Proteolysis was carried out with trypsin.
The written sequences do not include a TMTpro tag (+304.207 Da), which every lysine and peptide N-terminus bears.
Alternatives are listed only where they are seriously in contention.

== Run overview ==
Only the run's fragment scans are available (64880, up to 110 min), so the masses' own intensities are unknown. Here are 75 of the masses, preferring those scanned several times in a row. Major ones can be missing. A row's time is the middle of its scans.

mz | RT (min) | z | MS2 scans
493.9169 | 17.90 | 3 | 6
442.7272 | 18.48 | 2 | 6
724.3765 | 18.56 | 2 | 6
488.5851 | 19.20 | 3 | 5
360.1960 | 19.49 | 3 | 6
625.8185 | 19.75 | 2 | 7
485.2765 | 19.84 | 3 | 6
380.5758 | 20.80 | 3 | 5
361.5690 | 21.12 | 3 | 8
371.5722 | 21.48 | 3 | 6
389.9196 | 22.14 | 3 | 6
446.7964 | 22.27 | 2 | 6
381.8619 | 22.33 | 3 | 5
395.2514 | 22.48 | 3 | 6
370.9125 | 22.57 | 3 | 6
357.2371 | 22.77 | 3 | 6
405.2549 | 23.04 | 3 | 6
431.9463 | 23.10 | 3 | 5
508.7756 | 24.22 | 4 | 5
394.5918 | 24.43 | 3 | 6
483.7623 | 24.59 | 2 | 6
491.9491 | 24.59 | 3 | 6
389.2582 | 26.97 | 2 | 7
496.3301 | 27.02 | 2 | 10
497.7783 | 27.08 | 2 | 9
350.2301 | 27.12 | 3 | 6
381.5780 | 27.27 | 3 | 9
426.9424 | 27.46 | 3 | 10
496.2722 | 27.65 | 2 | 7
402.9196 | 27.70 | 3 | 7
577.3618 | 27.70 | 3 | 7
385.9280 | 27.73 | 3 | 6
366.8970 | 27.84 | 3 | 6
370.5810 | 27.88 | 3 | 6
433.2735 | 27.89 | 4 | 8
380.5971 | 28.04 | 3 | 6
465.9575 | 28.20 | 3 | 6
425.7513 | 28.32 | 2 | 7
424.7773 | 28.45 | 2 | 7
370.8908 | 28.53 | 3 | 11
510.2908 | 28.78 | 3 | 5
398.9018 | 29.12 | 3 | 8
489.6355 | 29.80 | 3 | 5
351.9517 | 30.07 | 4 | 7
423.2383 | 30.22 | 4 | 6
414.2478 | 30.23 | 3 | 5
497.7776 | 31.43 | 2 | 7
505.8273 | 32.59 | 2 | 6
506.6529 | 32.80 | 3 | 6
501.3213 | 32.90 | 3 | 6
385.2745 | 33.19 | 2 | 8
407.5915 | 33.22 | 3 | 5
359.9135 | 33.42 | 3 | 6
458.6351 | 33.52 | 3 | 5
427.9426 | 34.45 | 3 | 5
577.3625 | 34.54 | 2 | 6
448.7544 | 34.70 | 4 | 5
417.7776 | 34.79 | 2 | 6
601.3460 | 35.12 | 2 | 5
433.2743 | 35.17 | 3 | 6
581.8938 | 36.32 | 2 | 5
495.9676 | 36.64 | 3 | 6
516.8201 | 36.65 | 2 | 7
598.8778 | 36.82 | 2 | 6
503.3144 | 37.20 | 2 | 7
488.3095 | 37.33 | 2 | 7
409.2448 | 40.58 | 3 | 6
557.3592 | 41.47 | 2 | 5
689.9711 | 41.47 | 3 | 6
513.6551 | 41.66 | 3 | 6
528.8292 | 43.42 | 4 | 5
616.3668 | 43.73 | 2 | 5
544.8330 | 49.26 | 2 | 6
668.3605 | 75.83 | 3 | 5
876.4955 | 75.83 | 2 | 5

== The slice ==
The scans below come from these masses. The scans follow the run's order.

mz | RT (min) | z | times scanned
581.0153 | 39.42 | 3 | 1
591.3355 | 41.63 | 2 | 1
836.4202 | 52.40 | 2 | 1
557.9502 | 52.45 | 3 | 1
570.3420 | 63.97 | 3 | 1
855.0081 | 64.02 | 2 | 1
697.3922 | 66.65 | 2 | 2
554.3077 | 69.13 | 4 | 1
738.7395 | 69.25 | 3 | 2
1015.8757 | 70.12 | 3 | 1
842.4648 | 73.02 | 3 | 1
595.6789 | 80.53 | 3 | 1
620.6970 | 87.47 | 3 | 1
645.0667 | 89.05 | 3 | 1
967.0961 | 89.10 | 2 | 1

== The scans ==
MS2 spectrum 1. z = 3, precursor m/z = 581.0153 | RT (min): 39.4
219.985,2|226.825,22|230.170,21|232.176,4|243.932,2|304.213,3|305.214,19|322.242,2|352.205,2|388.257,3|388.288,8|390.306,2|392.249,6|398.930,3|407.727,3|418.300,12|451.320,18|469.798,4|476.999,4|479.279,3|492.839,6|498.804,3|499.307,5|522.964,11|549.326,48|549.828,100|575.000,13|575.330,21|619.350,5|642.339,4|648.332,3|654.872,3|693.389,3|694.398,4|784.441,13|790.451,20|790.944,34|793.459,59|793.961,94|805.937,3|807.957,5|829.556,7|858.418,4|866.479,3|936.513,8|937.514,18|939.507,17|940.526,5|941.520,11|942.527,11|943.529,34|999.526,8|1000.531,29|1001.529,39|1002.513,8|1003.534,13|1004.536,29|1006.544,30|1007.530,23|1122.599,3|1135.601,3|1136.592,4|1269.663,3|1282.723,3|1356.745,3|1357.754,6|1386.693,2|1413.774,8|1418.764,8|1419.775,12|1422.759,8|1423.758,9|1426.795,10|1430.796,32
Identified fragments: [(305.21, "intact tag"), (392.25, "b1"), (451.32, "y1"), (479.28, "b2"), (492.84, "y3^2"), (642.34, "b3"), (858.42, "b5")]
First choice: SSYDTKK
Confidence in the match: favoured, 75%

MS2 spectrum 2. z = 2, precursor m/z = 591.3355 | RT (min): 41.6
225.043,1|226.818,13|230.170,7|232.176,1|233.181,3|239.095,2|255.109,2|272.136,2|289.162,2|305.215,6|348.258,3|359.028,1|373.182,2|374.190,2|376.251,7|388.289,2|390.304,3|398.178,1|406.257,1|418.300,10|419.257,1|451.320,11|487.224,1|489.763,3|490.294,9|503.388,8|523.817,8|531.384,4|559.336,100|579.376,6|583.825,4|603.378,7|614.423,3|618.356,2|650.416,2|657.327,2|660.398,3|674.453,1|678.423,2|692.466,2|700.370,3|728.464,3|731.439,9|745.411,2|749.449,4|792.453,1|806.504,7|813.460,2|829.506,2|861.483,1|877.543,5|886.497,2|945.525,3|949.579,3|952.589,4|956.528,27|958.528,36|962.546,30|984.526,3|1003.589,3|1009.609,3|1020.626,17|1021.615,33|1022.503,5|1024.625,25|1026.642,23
Identified fragments: [(272.14, "y2-NH3"), (289.16, "y2"), (305.22, "intact tag"), (373.18, "y3-NH3"), (390.30, "a1"), (418.30, "b1"), (487.22, "y4-NH3"), (503.39, "a2"), (531.38, "b2"), (559.34, "precursor-CH4SO^2"), (614.42, "b3-CH4SO"), (678.42, "b3"), (700.37, "y6-CH4SO"), (728.46, "b4-CH4SO"), (829.51, "b5-CH4SO")]
First choice: LIM[+15.9949]NTNR
Confidence in the match: probable, 90%

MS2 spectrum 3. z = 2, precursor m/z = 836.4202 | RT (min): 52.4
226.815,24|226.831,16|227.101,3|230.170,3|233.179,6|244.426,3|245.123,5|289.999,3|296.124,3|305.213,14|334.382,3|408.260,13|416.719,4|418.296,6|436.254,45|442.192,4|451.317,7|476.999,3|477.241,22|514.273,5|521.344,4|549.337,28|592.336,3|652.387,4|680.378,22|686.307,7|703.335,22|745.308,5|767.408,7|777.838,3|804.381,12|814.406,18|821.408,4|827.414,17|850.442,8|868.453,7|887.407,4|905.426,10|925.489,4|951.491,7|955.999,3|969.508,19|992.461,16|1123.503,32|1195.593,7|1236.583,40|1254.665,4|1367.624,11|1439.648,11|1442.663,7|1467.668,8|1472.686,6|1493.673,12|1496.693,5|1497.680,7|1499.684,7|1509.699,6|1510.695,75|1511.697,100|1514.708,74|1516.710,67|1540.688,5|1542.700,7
Identified fragments: [(245.12, "y2-NH3"), (305.21, "intact tag"), (408.26, "a1"), (436.25, "b1"), (442.19, "int(PESQ)"), (477.24, "y4"), (521.34, "a2"), (549.34, "b2"), (652.39, "a3"), (680.38, "b3"), (686.31, "y6-NH3"), (703.34, "y6"), (767.41, "b4"), (804.38, "y7"), (827.41, "precursor-H2O^2"), (850.44, "b5-H2O"), (868.45, "b5"), (905.43, "y8"), (951.49, "b6-H2O"), (969.51, "b6"), (992.46, "y9"), (1123.50, "y10"), (1195.59, "b8"), (1236.58, "y11")]
First choice: MIMSTTPESQSR
Confidence in the match: secure, 99%

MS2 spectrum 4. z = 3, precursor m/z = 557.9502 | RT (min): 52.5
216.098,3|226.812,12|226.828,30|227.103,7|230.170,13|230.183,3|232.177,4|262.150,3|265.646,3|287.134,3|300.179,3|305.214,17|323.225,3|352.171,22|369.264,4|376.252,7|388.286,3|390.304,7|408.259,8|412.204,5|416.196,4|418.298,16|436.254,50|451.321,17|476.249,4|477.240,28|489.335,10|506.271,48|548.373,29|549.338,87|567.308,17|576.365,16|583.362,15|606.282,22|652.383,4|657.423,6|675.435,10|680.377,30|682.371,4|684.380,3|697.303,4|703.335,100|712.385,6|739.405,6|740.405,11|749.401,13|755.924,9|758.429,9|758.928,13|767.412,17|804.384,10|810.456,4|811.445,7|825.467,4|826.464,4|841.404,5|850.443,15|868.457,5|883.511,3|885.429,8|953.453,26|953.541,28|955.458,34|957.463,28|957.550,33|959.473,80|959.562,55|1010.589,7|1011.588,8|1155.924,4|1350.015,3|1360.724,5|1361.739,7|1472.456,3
The same neutral mass as scan 3, at another charge and at about the same time. Shared peaks include that scan's b1, b2, b3, b4, b5, y4, y6 and y7.
Identified fragments: [(262.15, "y2"), (305.21, "intact tag"), (352.17, "y6^2"), (408.26, "a1"), (436.25, "b1"), (477.24, "y4"), (549.34, "b2"), (606.28, "y5"), (652.38, "a3"), (680.38, "b3"), (703.34, "y6"), (749.40, "b4-H2O"), (767.41, "b4"), (804.38, "y7"), (850.44, "b5-H2O"), (868.46, "b5")]
First choice: MIMSTTPESQSR
Confidence in the match: secure, 99%

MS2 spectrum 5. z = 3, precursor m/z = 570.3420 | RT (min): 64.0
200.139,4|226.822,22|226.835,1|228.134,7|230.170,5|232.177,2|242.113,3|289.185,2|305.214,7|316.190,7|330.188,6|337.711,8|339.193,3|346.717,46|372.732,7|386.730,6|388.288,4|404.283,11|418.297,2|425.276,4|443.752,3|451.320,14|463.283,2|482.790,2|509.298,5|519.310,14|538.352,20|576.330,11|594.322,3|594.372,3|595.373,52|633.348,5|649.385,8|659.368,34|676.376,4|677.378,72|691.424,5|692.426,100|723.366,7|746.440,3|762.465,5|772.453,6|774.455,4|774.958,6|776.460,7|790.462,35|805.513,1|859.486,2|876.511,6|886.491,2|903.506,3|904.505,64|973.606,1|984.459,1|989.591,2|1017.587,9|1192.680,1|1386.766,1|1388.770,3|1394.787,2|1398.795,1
Identified fragments: [(200.14, "int(IN-CO)"), (228.13, "int(IN)"), (242.11, "int(PGS)"), (289.19, "y3-H2O^2"), (305.21, "intact tag"), (337.71, "y4-H2O^2"), (346.72, "y4^2"), (404.28, "b1"), (451.32, "y1"), (519.31, "b2"), (538.35, "y2"), (576.33, "b3"), (595.37, "y3"), (649.39, "a4"), (659.37, "b4-H2O"), (677.38, "b4"), (692.43, "y4"), (762.47, "a5"), (772.45, "b5-H2O"), (790.46, "b5"), (805.51, "y5"), (876.51, "a6"), (886.49, "b6-H2O"), (904.51, "b6"), (989.59, "a7"), (1017.59, "b7")]
First choice: VDGTINLPGSK
Confidence in the match: secure, 99%

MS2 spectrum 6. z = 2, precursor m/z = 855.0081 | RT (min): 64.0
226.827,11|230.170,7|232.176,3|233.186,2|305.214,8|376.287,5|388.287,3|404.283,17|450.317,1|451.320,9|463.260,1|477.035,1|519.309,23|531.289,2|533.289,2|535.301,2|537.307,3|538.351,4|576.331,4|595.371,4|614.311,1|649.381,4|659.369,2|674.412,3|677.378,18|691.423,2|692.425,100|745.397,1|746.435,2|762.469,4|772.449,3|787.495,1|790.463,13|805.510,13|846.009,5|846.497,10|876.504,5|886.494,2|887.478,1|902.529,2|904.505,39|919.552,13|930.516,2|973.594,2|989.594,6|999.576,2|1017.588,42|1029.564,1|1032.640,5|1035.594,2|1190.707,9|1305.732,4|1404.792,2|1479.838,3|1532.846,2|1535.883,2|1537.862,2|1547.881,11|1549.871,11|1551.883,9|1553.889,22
Same neutral mass as scan 5, at another charge and at about the same time. The peaks in common include scan 5's b5, b6, b7, y1, y2, y3, y4 and y5.
Identified fragments: [(305.21, "intact tag"), (376.29, "a1"), (404.28, "b1"), (451.32, "y1"), (519.31, "b2"), (538.35, "y2"), (576.33, "b3"), (595.37, "y3"), (649.38, "a4"), (659.37, "b4-H2O"), (674.41, "y4-H2O"), (677.38, "b4"), (692.43, "y4"), (762.47, "a5"), (772.45, "b5-H2O"), (787.50, "y5-H2O"), (790.46, "b5"), (805.51, "y5"), (846.01, "precursor-H2O^2"), (846.50, "precursor-NH3^2"), (886.49, "b6-H2O"), (887.48, "b6-NH3"), (902.53, "y6-NH3"), (904.51, "b6"), (919.55, "y6"), (989.59, "a7"), (999.58, "b7-H2O"), (1017.59, "b7"), (1032.64, "y7"), (1190.71, "y9"), (1305.73, "y10")]
First choice: VDGTINLPGSK
Confidence in the match: secure, 99%

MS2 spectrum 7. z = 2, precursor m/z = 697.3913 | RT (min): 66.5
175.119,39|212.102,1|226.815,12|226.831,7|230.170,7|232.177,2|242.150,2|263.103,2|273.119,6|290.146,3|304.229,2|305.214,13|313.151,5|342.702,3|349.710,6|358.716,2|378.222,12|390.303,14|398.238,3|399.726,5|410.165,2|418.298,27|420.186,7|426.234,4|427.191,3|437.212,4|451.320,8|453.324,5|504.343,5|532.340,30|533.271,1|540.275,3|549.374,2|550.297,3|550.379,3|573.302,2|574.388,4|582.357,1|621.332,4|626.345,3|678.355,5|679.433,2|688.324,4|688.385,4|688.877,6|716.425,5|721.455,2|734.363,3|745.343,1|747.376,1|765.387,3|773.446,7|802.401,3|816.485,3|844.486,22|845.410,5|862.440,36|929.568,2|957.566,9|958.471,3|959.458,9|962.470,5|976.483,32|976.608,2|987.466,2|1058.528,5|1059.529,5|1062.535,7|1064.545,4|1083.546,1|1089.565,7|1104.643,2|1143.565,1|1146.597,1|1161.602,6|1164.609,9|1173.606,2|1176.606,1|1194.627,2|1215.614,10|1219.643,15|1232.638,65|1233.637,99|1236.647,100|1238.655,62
Identified fragments: [(175.12, "y1"), (242.15, "int(GAI)"), (273.12, "y2-NH3"), (290.15, "y2"), (305.21, "intact tag"), (313.15, "int(PSGA)"), (390.30, "a1"), (418.30, "b1"), (420.19, "y3-NH3"), (426.23, "int(PSGAI)"), (437.21, "y3"), (504.34, "a2"), (532.34, "b2"), (533.27, "y4-NH3"), (550.30, "y4"), (573.30, "int(PSGAIF)"), (621.33, "y5"), (678.36, "y6"), (688.39, "precursor-H2O^2"), (688.88, "precursor-NH3^2"), (716.43, "b4"), (747.38, "y7-H2O"), (765.39, "y7"), (773.45, "b5"), (816.49, "a6"), (844.49, "b6"), (845.41, "y8-NH3"), (862.44, "y8"), (929.57, "a7"), (957.57, "b7"), (958.47, "y9-H2O"), (959.46, "y9-NH3"), (976.48, "y9"), (1104.64, "b8")]
First choice: LNPSGAIFDR
Confidence in the match: secure, 99%

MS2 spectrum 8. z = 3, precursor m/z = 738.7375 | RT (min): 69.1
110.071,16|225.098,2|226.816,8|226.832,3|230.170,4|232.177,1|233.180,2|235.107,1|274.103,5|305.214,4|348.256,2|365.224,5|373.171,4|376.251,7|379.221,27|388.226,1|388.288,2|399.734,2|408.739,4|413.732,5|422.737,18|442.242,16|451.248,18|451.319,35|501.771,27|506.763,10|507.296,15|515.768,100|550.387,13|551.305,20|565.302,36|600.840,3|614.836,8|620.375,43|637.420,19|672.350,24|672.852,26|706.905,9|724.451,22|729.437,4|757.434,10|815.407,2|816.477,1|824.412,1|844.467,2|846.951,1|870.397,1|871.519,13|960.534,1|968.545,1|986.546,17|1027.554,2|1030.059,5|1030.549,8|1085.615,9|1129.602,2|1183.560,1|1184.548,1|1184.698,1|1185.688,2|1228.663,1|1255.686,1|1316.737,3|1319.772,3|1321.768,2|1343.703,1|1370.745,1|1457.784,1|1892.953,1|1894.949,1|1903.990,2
Identified fragments: [(110.07, "immonium H"), (225.10, "int(HS)"), (235.11, "int(FS)"), (274.10, "int(SGE)"), (305.21, "intact tag"), (348.26, "a1"), (373.17, "int(SGEV)"), (376.25, "b1"), (379.22, "b4^2"), (413.73, "b5-H2O^2"), (422.74, "b5^2"), (442.24, "b6-H2O^2"), (451.25, "b6^2"), (451.32, "y1"), (506.76, "b7-H2O^2"), (507.30, "b2"), (515.77, "b7^2"), (550.39, "y2"), (565.30, "b8^2"), (614.84, "b9^2"), (620.38, "b3"), (637.42, "y3"), (672.35, "b10^2"), (672.85, "b10^2 iso1"), (724.45, "y4"), (729.44, "a4"), (757.43, "b4"), (844.47, "b5"), (871.52, "y5"), (968.55, "y6-H2O"), (986.55, "y6"), (1085.62, "y7"), (1129.60, "b8"), (1228.66, "b9"), (1343.70, "b10"), (1370.75, "y10"), (1457.78, "y11")]
First choice: AMLHSGEVVDFSSVK
Confidence in the match: secure, 99%

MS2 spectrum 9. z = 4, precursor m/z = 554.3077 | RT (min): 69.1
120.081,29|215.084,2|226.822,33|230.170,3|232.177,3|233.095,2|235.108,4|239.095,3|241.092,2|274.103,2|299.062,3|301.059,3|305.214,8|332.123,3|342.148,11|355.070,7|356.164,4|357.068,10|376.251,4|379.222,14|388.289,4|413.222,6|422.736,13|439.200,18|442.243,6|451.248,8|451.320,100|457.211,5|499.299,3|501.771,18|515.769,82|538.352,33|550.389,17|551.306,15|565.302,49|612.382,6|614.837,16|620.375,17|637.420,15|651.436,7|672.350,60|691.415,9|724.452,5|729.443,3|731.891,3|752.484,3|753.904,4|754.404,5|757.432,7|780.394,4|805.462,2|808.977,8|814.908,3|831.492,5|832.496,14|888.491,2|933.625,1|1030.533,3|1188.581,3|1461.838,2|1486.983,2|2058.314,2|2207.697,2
The same neutral mass as scan 8, at another charge and at about the same time. Shared peaks include scan 8's b7^2, b8^2, b9^2, b10^2, y1, y2, y3 and y4.
Identified fragments: [(120.08, "immonium F"), (235.11, "int(FS)"), (274.10, "int(SGE)"), (305.21, "intact tag"), (376.25, "b1"), (379.22, "b4^2"), (422.74, "b5^2"), (442.24, "b6-H2O^2"), (451.25, "b6^2"), (451.32, "y1"), (515.77, "b7^2"), (550.39, "y2"), (565.30, "b8^2"), (614.84, "b9^2"), (620.38, "b3"), (637.42, "y3"), (672.35, "b10^2"), (724.45, "y4"), (729.44, "a4"), (757.43, "b4"), (780.39, "b12-H2O^2"), (1030.53, "b7")]
First choice: AMLHSGEVVDFSSVK
Confidence in the match: secure, 99%

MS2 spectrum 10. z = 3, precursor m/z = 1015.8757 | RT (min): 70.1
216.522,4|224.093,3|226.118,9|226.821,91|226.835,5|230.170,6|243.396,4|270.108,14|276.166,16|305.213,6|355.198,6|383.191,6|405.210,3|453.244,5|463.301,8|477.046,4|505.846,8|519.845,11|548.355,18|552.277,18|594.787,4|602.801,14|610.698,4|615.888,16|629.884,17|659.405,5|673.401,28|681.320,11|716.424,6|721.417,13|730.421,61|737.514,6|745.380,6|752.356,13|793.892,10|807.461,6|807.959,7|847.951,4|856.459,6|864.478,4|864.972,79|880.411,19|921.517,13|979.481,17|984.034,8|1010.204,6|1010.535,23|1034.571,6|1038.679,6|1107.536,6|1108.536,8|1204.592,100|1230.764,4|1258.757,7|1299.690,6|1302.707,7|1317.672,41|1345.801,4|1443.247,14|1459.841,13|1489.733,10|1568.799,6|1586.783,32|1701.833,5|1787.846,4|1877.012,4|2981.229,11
Identified fragments: [(226.12, "int(PQ)"), (270.11, "int(PGD)"), (276.17, "y2"), (305.21, "intact tag"), (383.19, "int(PGDL)"), (405.21, "y3"), (453.24, "int(PQVQ)"), (463.30, "b3^2"), (519.85, "b4^2"), (548.36, "b5^2"), (552.28, "y4"), (602.80, "y10^2"), (629.88, "b6^2"), (673.40, "b7^2"), (681.32, "y5"), (721.42, "b8-H2O^2"), (730.42, "b8^2"), (737.51, "b1"), (752.36, "y6"), (793.89, "y14^2"), (807.46, "b10^2"), (807.96, "b10^2 iso1"), (856.46, "b11-NH3^2"), (864.97, "b11^2"), (880.41, "y7"), (921.52, "b12^2"), (979.48, "y8"), (1010.20, "precursor-NH3^3"), (1038.68, "b4"), (1107.54, "y9"), (1108.54, "y9 iso1"), (1204.59, "y10"), (1230.76, "a6"), (1258.76, "b6"), (1317.67, "y11"), (1345.80, "b7"), (1459.84, "b8"), (1489.73, "y13"), (1586.78, "y14"), (1787.85, "y16")]
First choice: KTSLGYSNPGDLPQVQAEFETR
Confidence in the match: secure, 99%

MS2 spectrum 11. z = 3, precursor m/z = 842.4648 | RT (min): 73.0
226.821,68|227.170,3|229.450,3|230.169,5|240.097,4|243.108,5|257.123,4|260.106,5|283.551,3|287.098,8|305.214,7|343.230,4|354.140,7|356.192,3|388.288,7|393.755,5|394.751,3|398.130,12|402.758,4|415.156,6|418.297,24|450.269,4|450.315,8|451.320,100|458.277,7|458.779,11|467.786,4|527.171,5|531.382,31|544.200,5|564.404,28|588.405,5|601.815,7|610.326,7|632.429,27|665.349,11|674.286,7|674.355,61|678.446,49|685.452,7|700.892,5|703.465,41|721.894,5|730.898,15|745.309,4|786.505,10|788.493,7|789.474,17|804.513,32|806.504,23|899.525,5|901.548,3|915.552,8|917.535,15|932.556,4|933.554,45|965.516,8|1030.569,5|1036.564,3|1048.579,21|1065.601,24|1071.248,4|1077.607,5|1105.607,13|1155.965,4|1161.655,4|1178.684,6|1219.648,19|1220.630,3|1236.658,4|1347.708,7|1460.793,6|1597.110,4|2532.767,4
Identified fragments: [(243.11, "int(NQ)"), (257.12, "int(QQ)"), (260.11, "int(MQ)"), (287.10, "int(N[+0.9840]GN)"), (305.21, "intact tag"), (356.19, "int(NQL)"), (415.16, "int(N[+0.9840]GNQ)"), (418.30, "b1"), (451.32, "y1"), (467.79, "y5^2"), (531.38, "b2"), (564.40, "y2"), (632.43, "b3"), (678.45, "y3"), (685.45, "b4-H2O"), (703.47, "b4"), (730.90, "y10-NH3^2"), (786.51, "b5-H2O"), (788.49, "y4-H2O"), (789.47, "y4-NH3"), (804.51, "b5"), (806.50, "y4"), (915.55, "b6-H2O"), (917.54, "y5-NH3"), (933.55, "b6"), (1030.57, "b7-H2O"), (1048.58, "b7"), (1065.60, "y6"), (1077.61, "a8"), (1105.61, "b8"), (1161.66, "y7-NH3"), (1178.68, "y7"), (1219.65, "b9"), (1347.71, "b10"), (1460.79, "b11")]
First choice: LITATEN[+0.9840]GNQLMQQNIK
Confidence in the match: secure, 99%

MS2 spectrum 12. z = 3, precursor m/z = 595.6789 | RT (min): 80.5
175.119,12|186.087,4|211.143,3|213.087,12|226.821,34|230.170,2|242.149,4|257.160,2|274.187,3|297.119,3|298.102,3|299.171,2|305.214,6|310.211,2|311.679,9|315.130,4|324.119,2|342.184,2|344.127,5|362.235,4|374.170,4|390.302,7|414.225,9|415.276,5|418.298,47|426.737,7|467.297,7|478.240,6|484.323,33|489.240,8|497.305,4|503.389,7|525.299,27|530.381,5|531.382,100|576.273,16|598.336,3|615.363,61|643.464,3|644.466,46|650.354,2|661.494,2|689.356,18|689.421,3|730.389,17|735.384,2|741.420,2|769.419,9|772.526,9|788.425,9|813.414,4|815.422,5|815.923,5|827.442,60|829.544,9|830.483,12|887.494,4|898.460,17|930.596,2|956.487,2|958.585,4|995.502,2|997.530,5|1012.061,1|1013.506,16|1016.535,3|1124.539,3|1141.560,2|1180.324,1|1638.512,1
Identified fragments: [(175.12, "y1"), (186.09, "int(QG)"), (211.14, "int(PI)"), (213.09, "int(PD)"), (242.15, "int(IQ)"), (257.16, "y2-NH3"), (274.19, "y2"), (297.12, "int(QGE-H2O)"), (299.17, "int(IQG)"), (305.21, "intact tag"), (310.21, "int(PIV)"), (315.13, "int(QGE)"), (342.18, "int(MPI)"), (344.13, "int(PDM)"), (390.30, "a1"), (414.23, "y7^2"), (418.30, "b1"), (467.30, "y4-NH3"), (484.32, "y4"), (503.39, "a2"), (531.38, "b2"), (598.34, "y5-NH3"), (615.36, "y5"), (644.47, "b3"), (730.39, "y6"), (772.53, "b4"), (827.44, "y7"), (829.54, "b5"), (930.60, "a6"), (956.49, "y8"), (958.59, "b6"), (995.50, "y9-H2O"), (1013.51, "y9"), (1124.54, "y10-NH3"), (1141.56, "y10")]
First choice: LIIQGEPDMPIVR
Confidence in the match: secure, 99%
Another precursor seems to contribute: GYPFEVVLSGQER, charge 3, m/z 595.65; its peaks: y4 489.24, b2 525.30, y5 576.27, y6 689.36, b4 769.42, y7 788.43, y8 887.49, b5 898.46, b6 997.53, y9 1016.54

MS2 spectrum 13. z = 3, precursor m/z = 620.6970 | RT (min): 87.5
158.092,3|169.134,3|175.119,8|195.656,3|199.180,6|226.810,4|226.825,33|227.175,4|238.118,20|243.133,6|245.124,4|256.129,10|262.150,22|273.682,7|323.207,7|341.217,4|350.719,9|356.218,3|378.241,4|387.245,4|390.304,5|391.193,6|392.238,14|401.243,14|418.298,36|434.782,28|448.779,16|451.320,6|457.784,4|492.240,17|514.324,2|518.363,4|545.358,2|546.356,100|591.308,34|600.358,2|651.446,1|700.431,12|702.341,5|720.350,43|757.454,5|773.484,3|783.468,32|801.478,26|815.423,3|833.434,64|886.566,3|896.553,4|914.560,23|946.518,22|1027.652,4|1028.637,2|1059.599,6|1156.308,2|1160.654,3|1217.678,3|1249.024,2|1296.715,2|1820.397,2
Identified fragments: [(158.09, "y1-NH3"), (175.12, "y1"), (199.18, "int(LI-CO)"), (227.18, "int(LI)"), (238.12, "int(PGT-H2O)"), (243.13, "int(LE)"), (245.12, "y2-NH3"), (256.13, "int(PGT)"), (262.15, "y2"), (356.22, "int(ILE)"), (390.30, "a1"), (391.19, "y3"), (418.30, "b1"), (492.24, "y4"), (518.36, "a2"), (546.36, "b2"), (591.31, "y5"), (700.43, "b4"), (702.34, "y6-H2O"), (720.35, "y6"), (773.48, "a5"), (783.47, "b5-H2O"), (801.48, "b5"), (815.42, "y7-H2O"), (833.43, "y7"), (886.57, "a6"), (896.55, "b6-H2O"), (914.56, "b6"), (946.52, "y8"), (1027.65, "b7"), (1059.60, "y9"), (1160.65, "y10"), (1217.68, "y11"), (1296.72, "y12-H2O")]
First choice: IQPGTLILEVTESR
Confidence in the match: secure, 99%

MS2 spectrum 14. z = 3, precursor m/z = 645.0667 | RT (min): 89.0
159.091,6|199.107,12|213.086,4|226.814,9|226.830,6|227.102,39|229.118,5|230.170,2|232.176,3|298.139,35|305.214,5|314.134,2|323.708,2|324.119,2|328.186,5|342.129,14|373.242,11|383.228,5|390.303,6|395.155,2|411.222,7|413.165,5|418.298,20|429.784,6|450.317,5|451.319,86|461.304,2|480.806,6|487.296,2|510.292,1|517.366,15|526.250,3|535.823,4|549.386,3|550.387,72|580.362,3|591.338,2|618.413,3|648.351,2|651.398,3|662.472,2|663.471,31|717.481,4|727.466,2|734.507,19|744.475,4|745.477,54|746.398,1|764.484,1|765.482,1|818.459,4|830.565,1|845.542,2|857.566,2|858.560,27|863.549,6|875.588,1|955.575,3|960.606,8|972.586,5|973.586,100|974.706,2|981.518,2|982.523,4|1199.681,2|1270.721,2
Identified fragments: [(199.11, "int(PE-CO)"), (213.09, "int(DP)"), (227.10, "int(PE)"), (229.12, "int(VE)"), (298.14, "int(PEA)"), (305.21, "intact tag"), (324.12, "int(DPE-H2O)"), (328.19, "int(VEV)"), (342.13, "int(DPE)"), (390.30, "a1"), (411.22, "int(PEAL)"), (413.17, "int(DPEA)"), (418.30, "b1"), (451.32, "y1"), (480.81, "y6^2"), (510.29, "int(PEALV)"), (517.37, "b2"), (550.39, "y2"), (618.41, "a3"), (663.47, "y3"), (717.48, "y4-NH3"), (727.47, "b4-H2O"), (734.51, "y4"), (745.48, "b4"), (830.57, "a5"), (845.54, "y5-H2O"), (858.56, "b5"), (863.55, "y5"), (955.58, "b6-H2O"), (960.61, "y6"), (973.59, "b6"), (1199.68, "b8"), (1270.72, "b9")]
First choice: IVEVLDPEALVK
Confidence in the match: secure, 99%
Another precursor seems to contribute: IDDLGYWLAEK, charge 3, m/z 644.36; its peaks: y2 580.36, b3 648.35, y3 651.40, y4 764.48, b5 818.46, b6 981.52

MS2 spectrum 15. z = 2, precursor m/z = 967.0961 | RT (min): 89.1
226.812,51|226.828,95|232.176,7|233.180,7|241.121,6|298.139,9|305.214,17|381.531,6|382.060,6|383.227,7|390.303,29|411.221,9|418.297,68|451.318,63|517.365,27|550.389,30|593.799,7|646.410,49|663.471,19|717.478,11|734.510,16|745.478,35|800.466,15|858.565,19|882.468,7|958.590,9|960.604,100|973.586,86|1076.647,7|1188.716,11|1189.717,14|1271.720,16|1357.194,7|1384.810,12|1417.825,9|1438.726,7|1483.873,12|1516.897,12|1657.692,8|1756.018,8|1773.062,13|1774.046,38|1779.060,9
The same neutral mass as scan 14, at another charge and at about the same time. Recurring here: scan 14's b4, b5, b6, y1, y2, y3, y4 and y6.
Identified fragments: [(298.14, "int(PEA)"), (305.21, "intact tag"), (390.30, "a1"), (411.22, "int(PEAL)"), (418.30, "b1"), (451.32, "y1"), (517.37, "b2"), (550.39, "y2"), (646.41, "b3"), (663.47, "y3"), (717.48, "y4-NH3"), (734.51, "y4"), (745.48, "b4"), (858.57, "b5"), (958.59, "precursor-NH3^2"), (960.60, "y6"), (973.59, "b6"), (1188.72, "y8"), (1189.72, "y8 iso1")]
First choice: IVEVLDPEALVK
Confidence in the match: secure, 99%

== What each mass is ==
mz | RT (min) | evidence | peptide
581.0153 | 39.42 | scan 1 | SSYDTKK (uncertain)
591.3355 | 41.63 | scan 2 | LIM[+15.9949]NTNR
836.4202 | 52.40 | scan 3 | MIMSTTPESQSR
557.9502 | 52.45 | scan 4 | MIMSTTPESQSR
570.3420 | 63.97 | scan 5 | VDGTINLPGSK
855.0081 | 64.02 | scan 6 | VDGTINLPGSK
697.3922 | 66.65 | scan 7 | LNPSGAIFDR
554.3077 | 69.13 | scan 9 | AMLHSGEVVDFSSVK
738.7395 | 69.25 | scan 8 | AMLHSGEVVDFSSVK
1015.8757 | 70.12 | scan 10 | KTSLGYSNPGDLPQVQAEFETR
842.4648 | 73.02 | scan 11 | LITATEN[+0.9840]GNQLMQQNIK
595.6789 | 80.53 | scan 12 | LIIQGEPDMPIVR
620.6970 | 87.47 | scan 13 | IQPGTLILEVTESR
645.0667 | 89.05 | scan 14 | IVEVLDPEALVK
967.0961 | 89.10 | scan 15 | IVEVLDPEALVK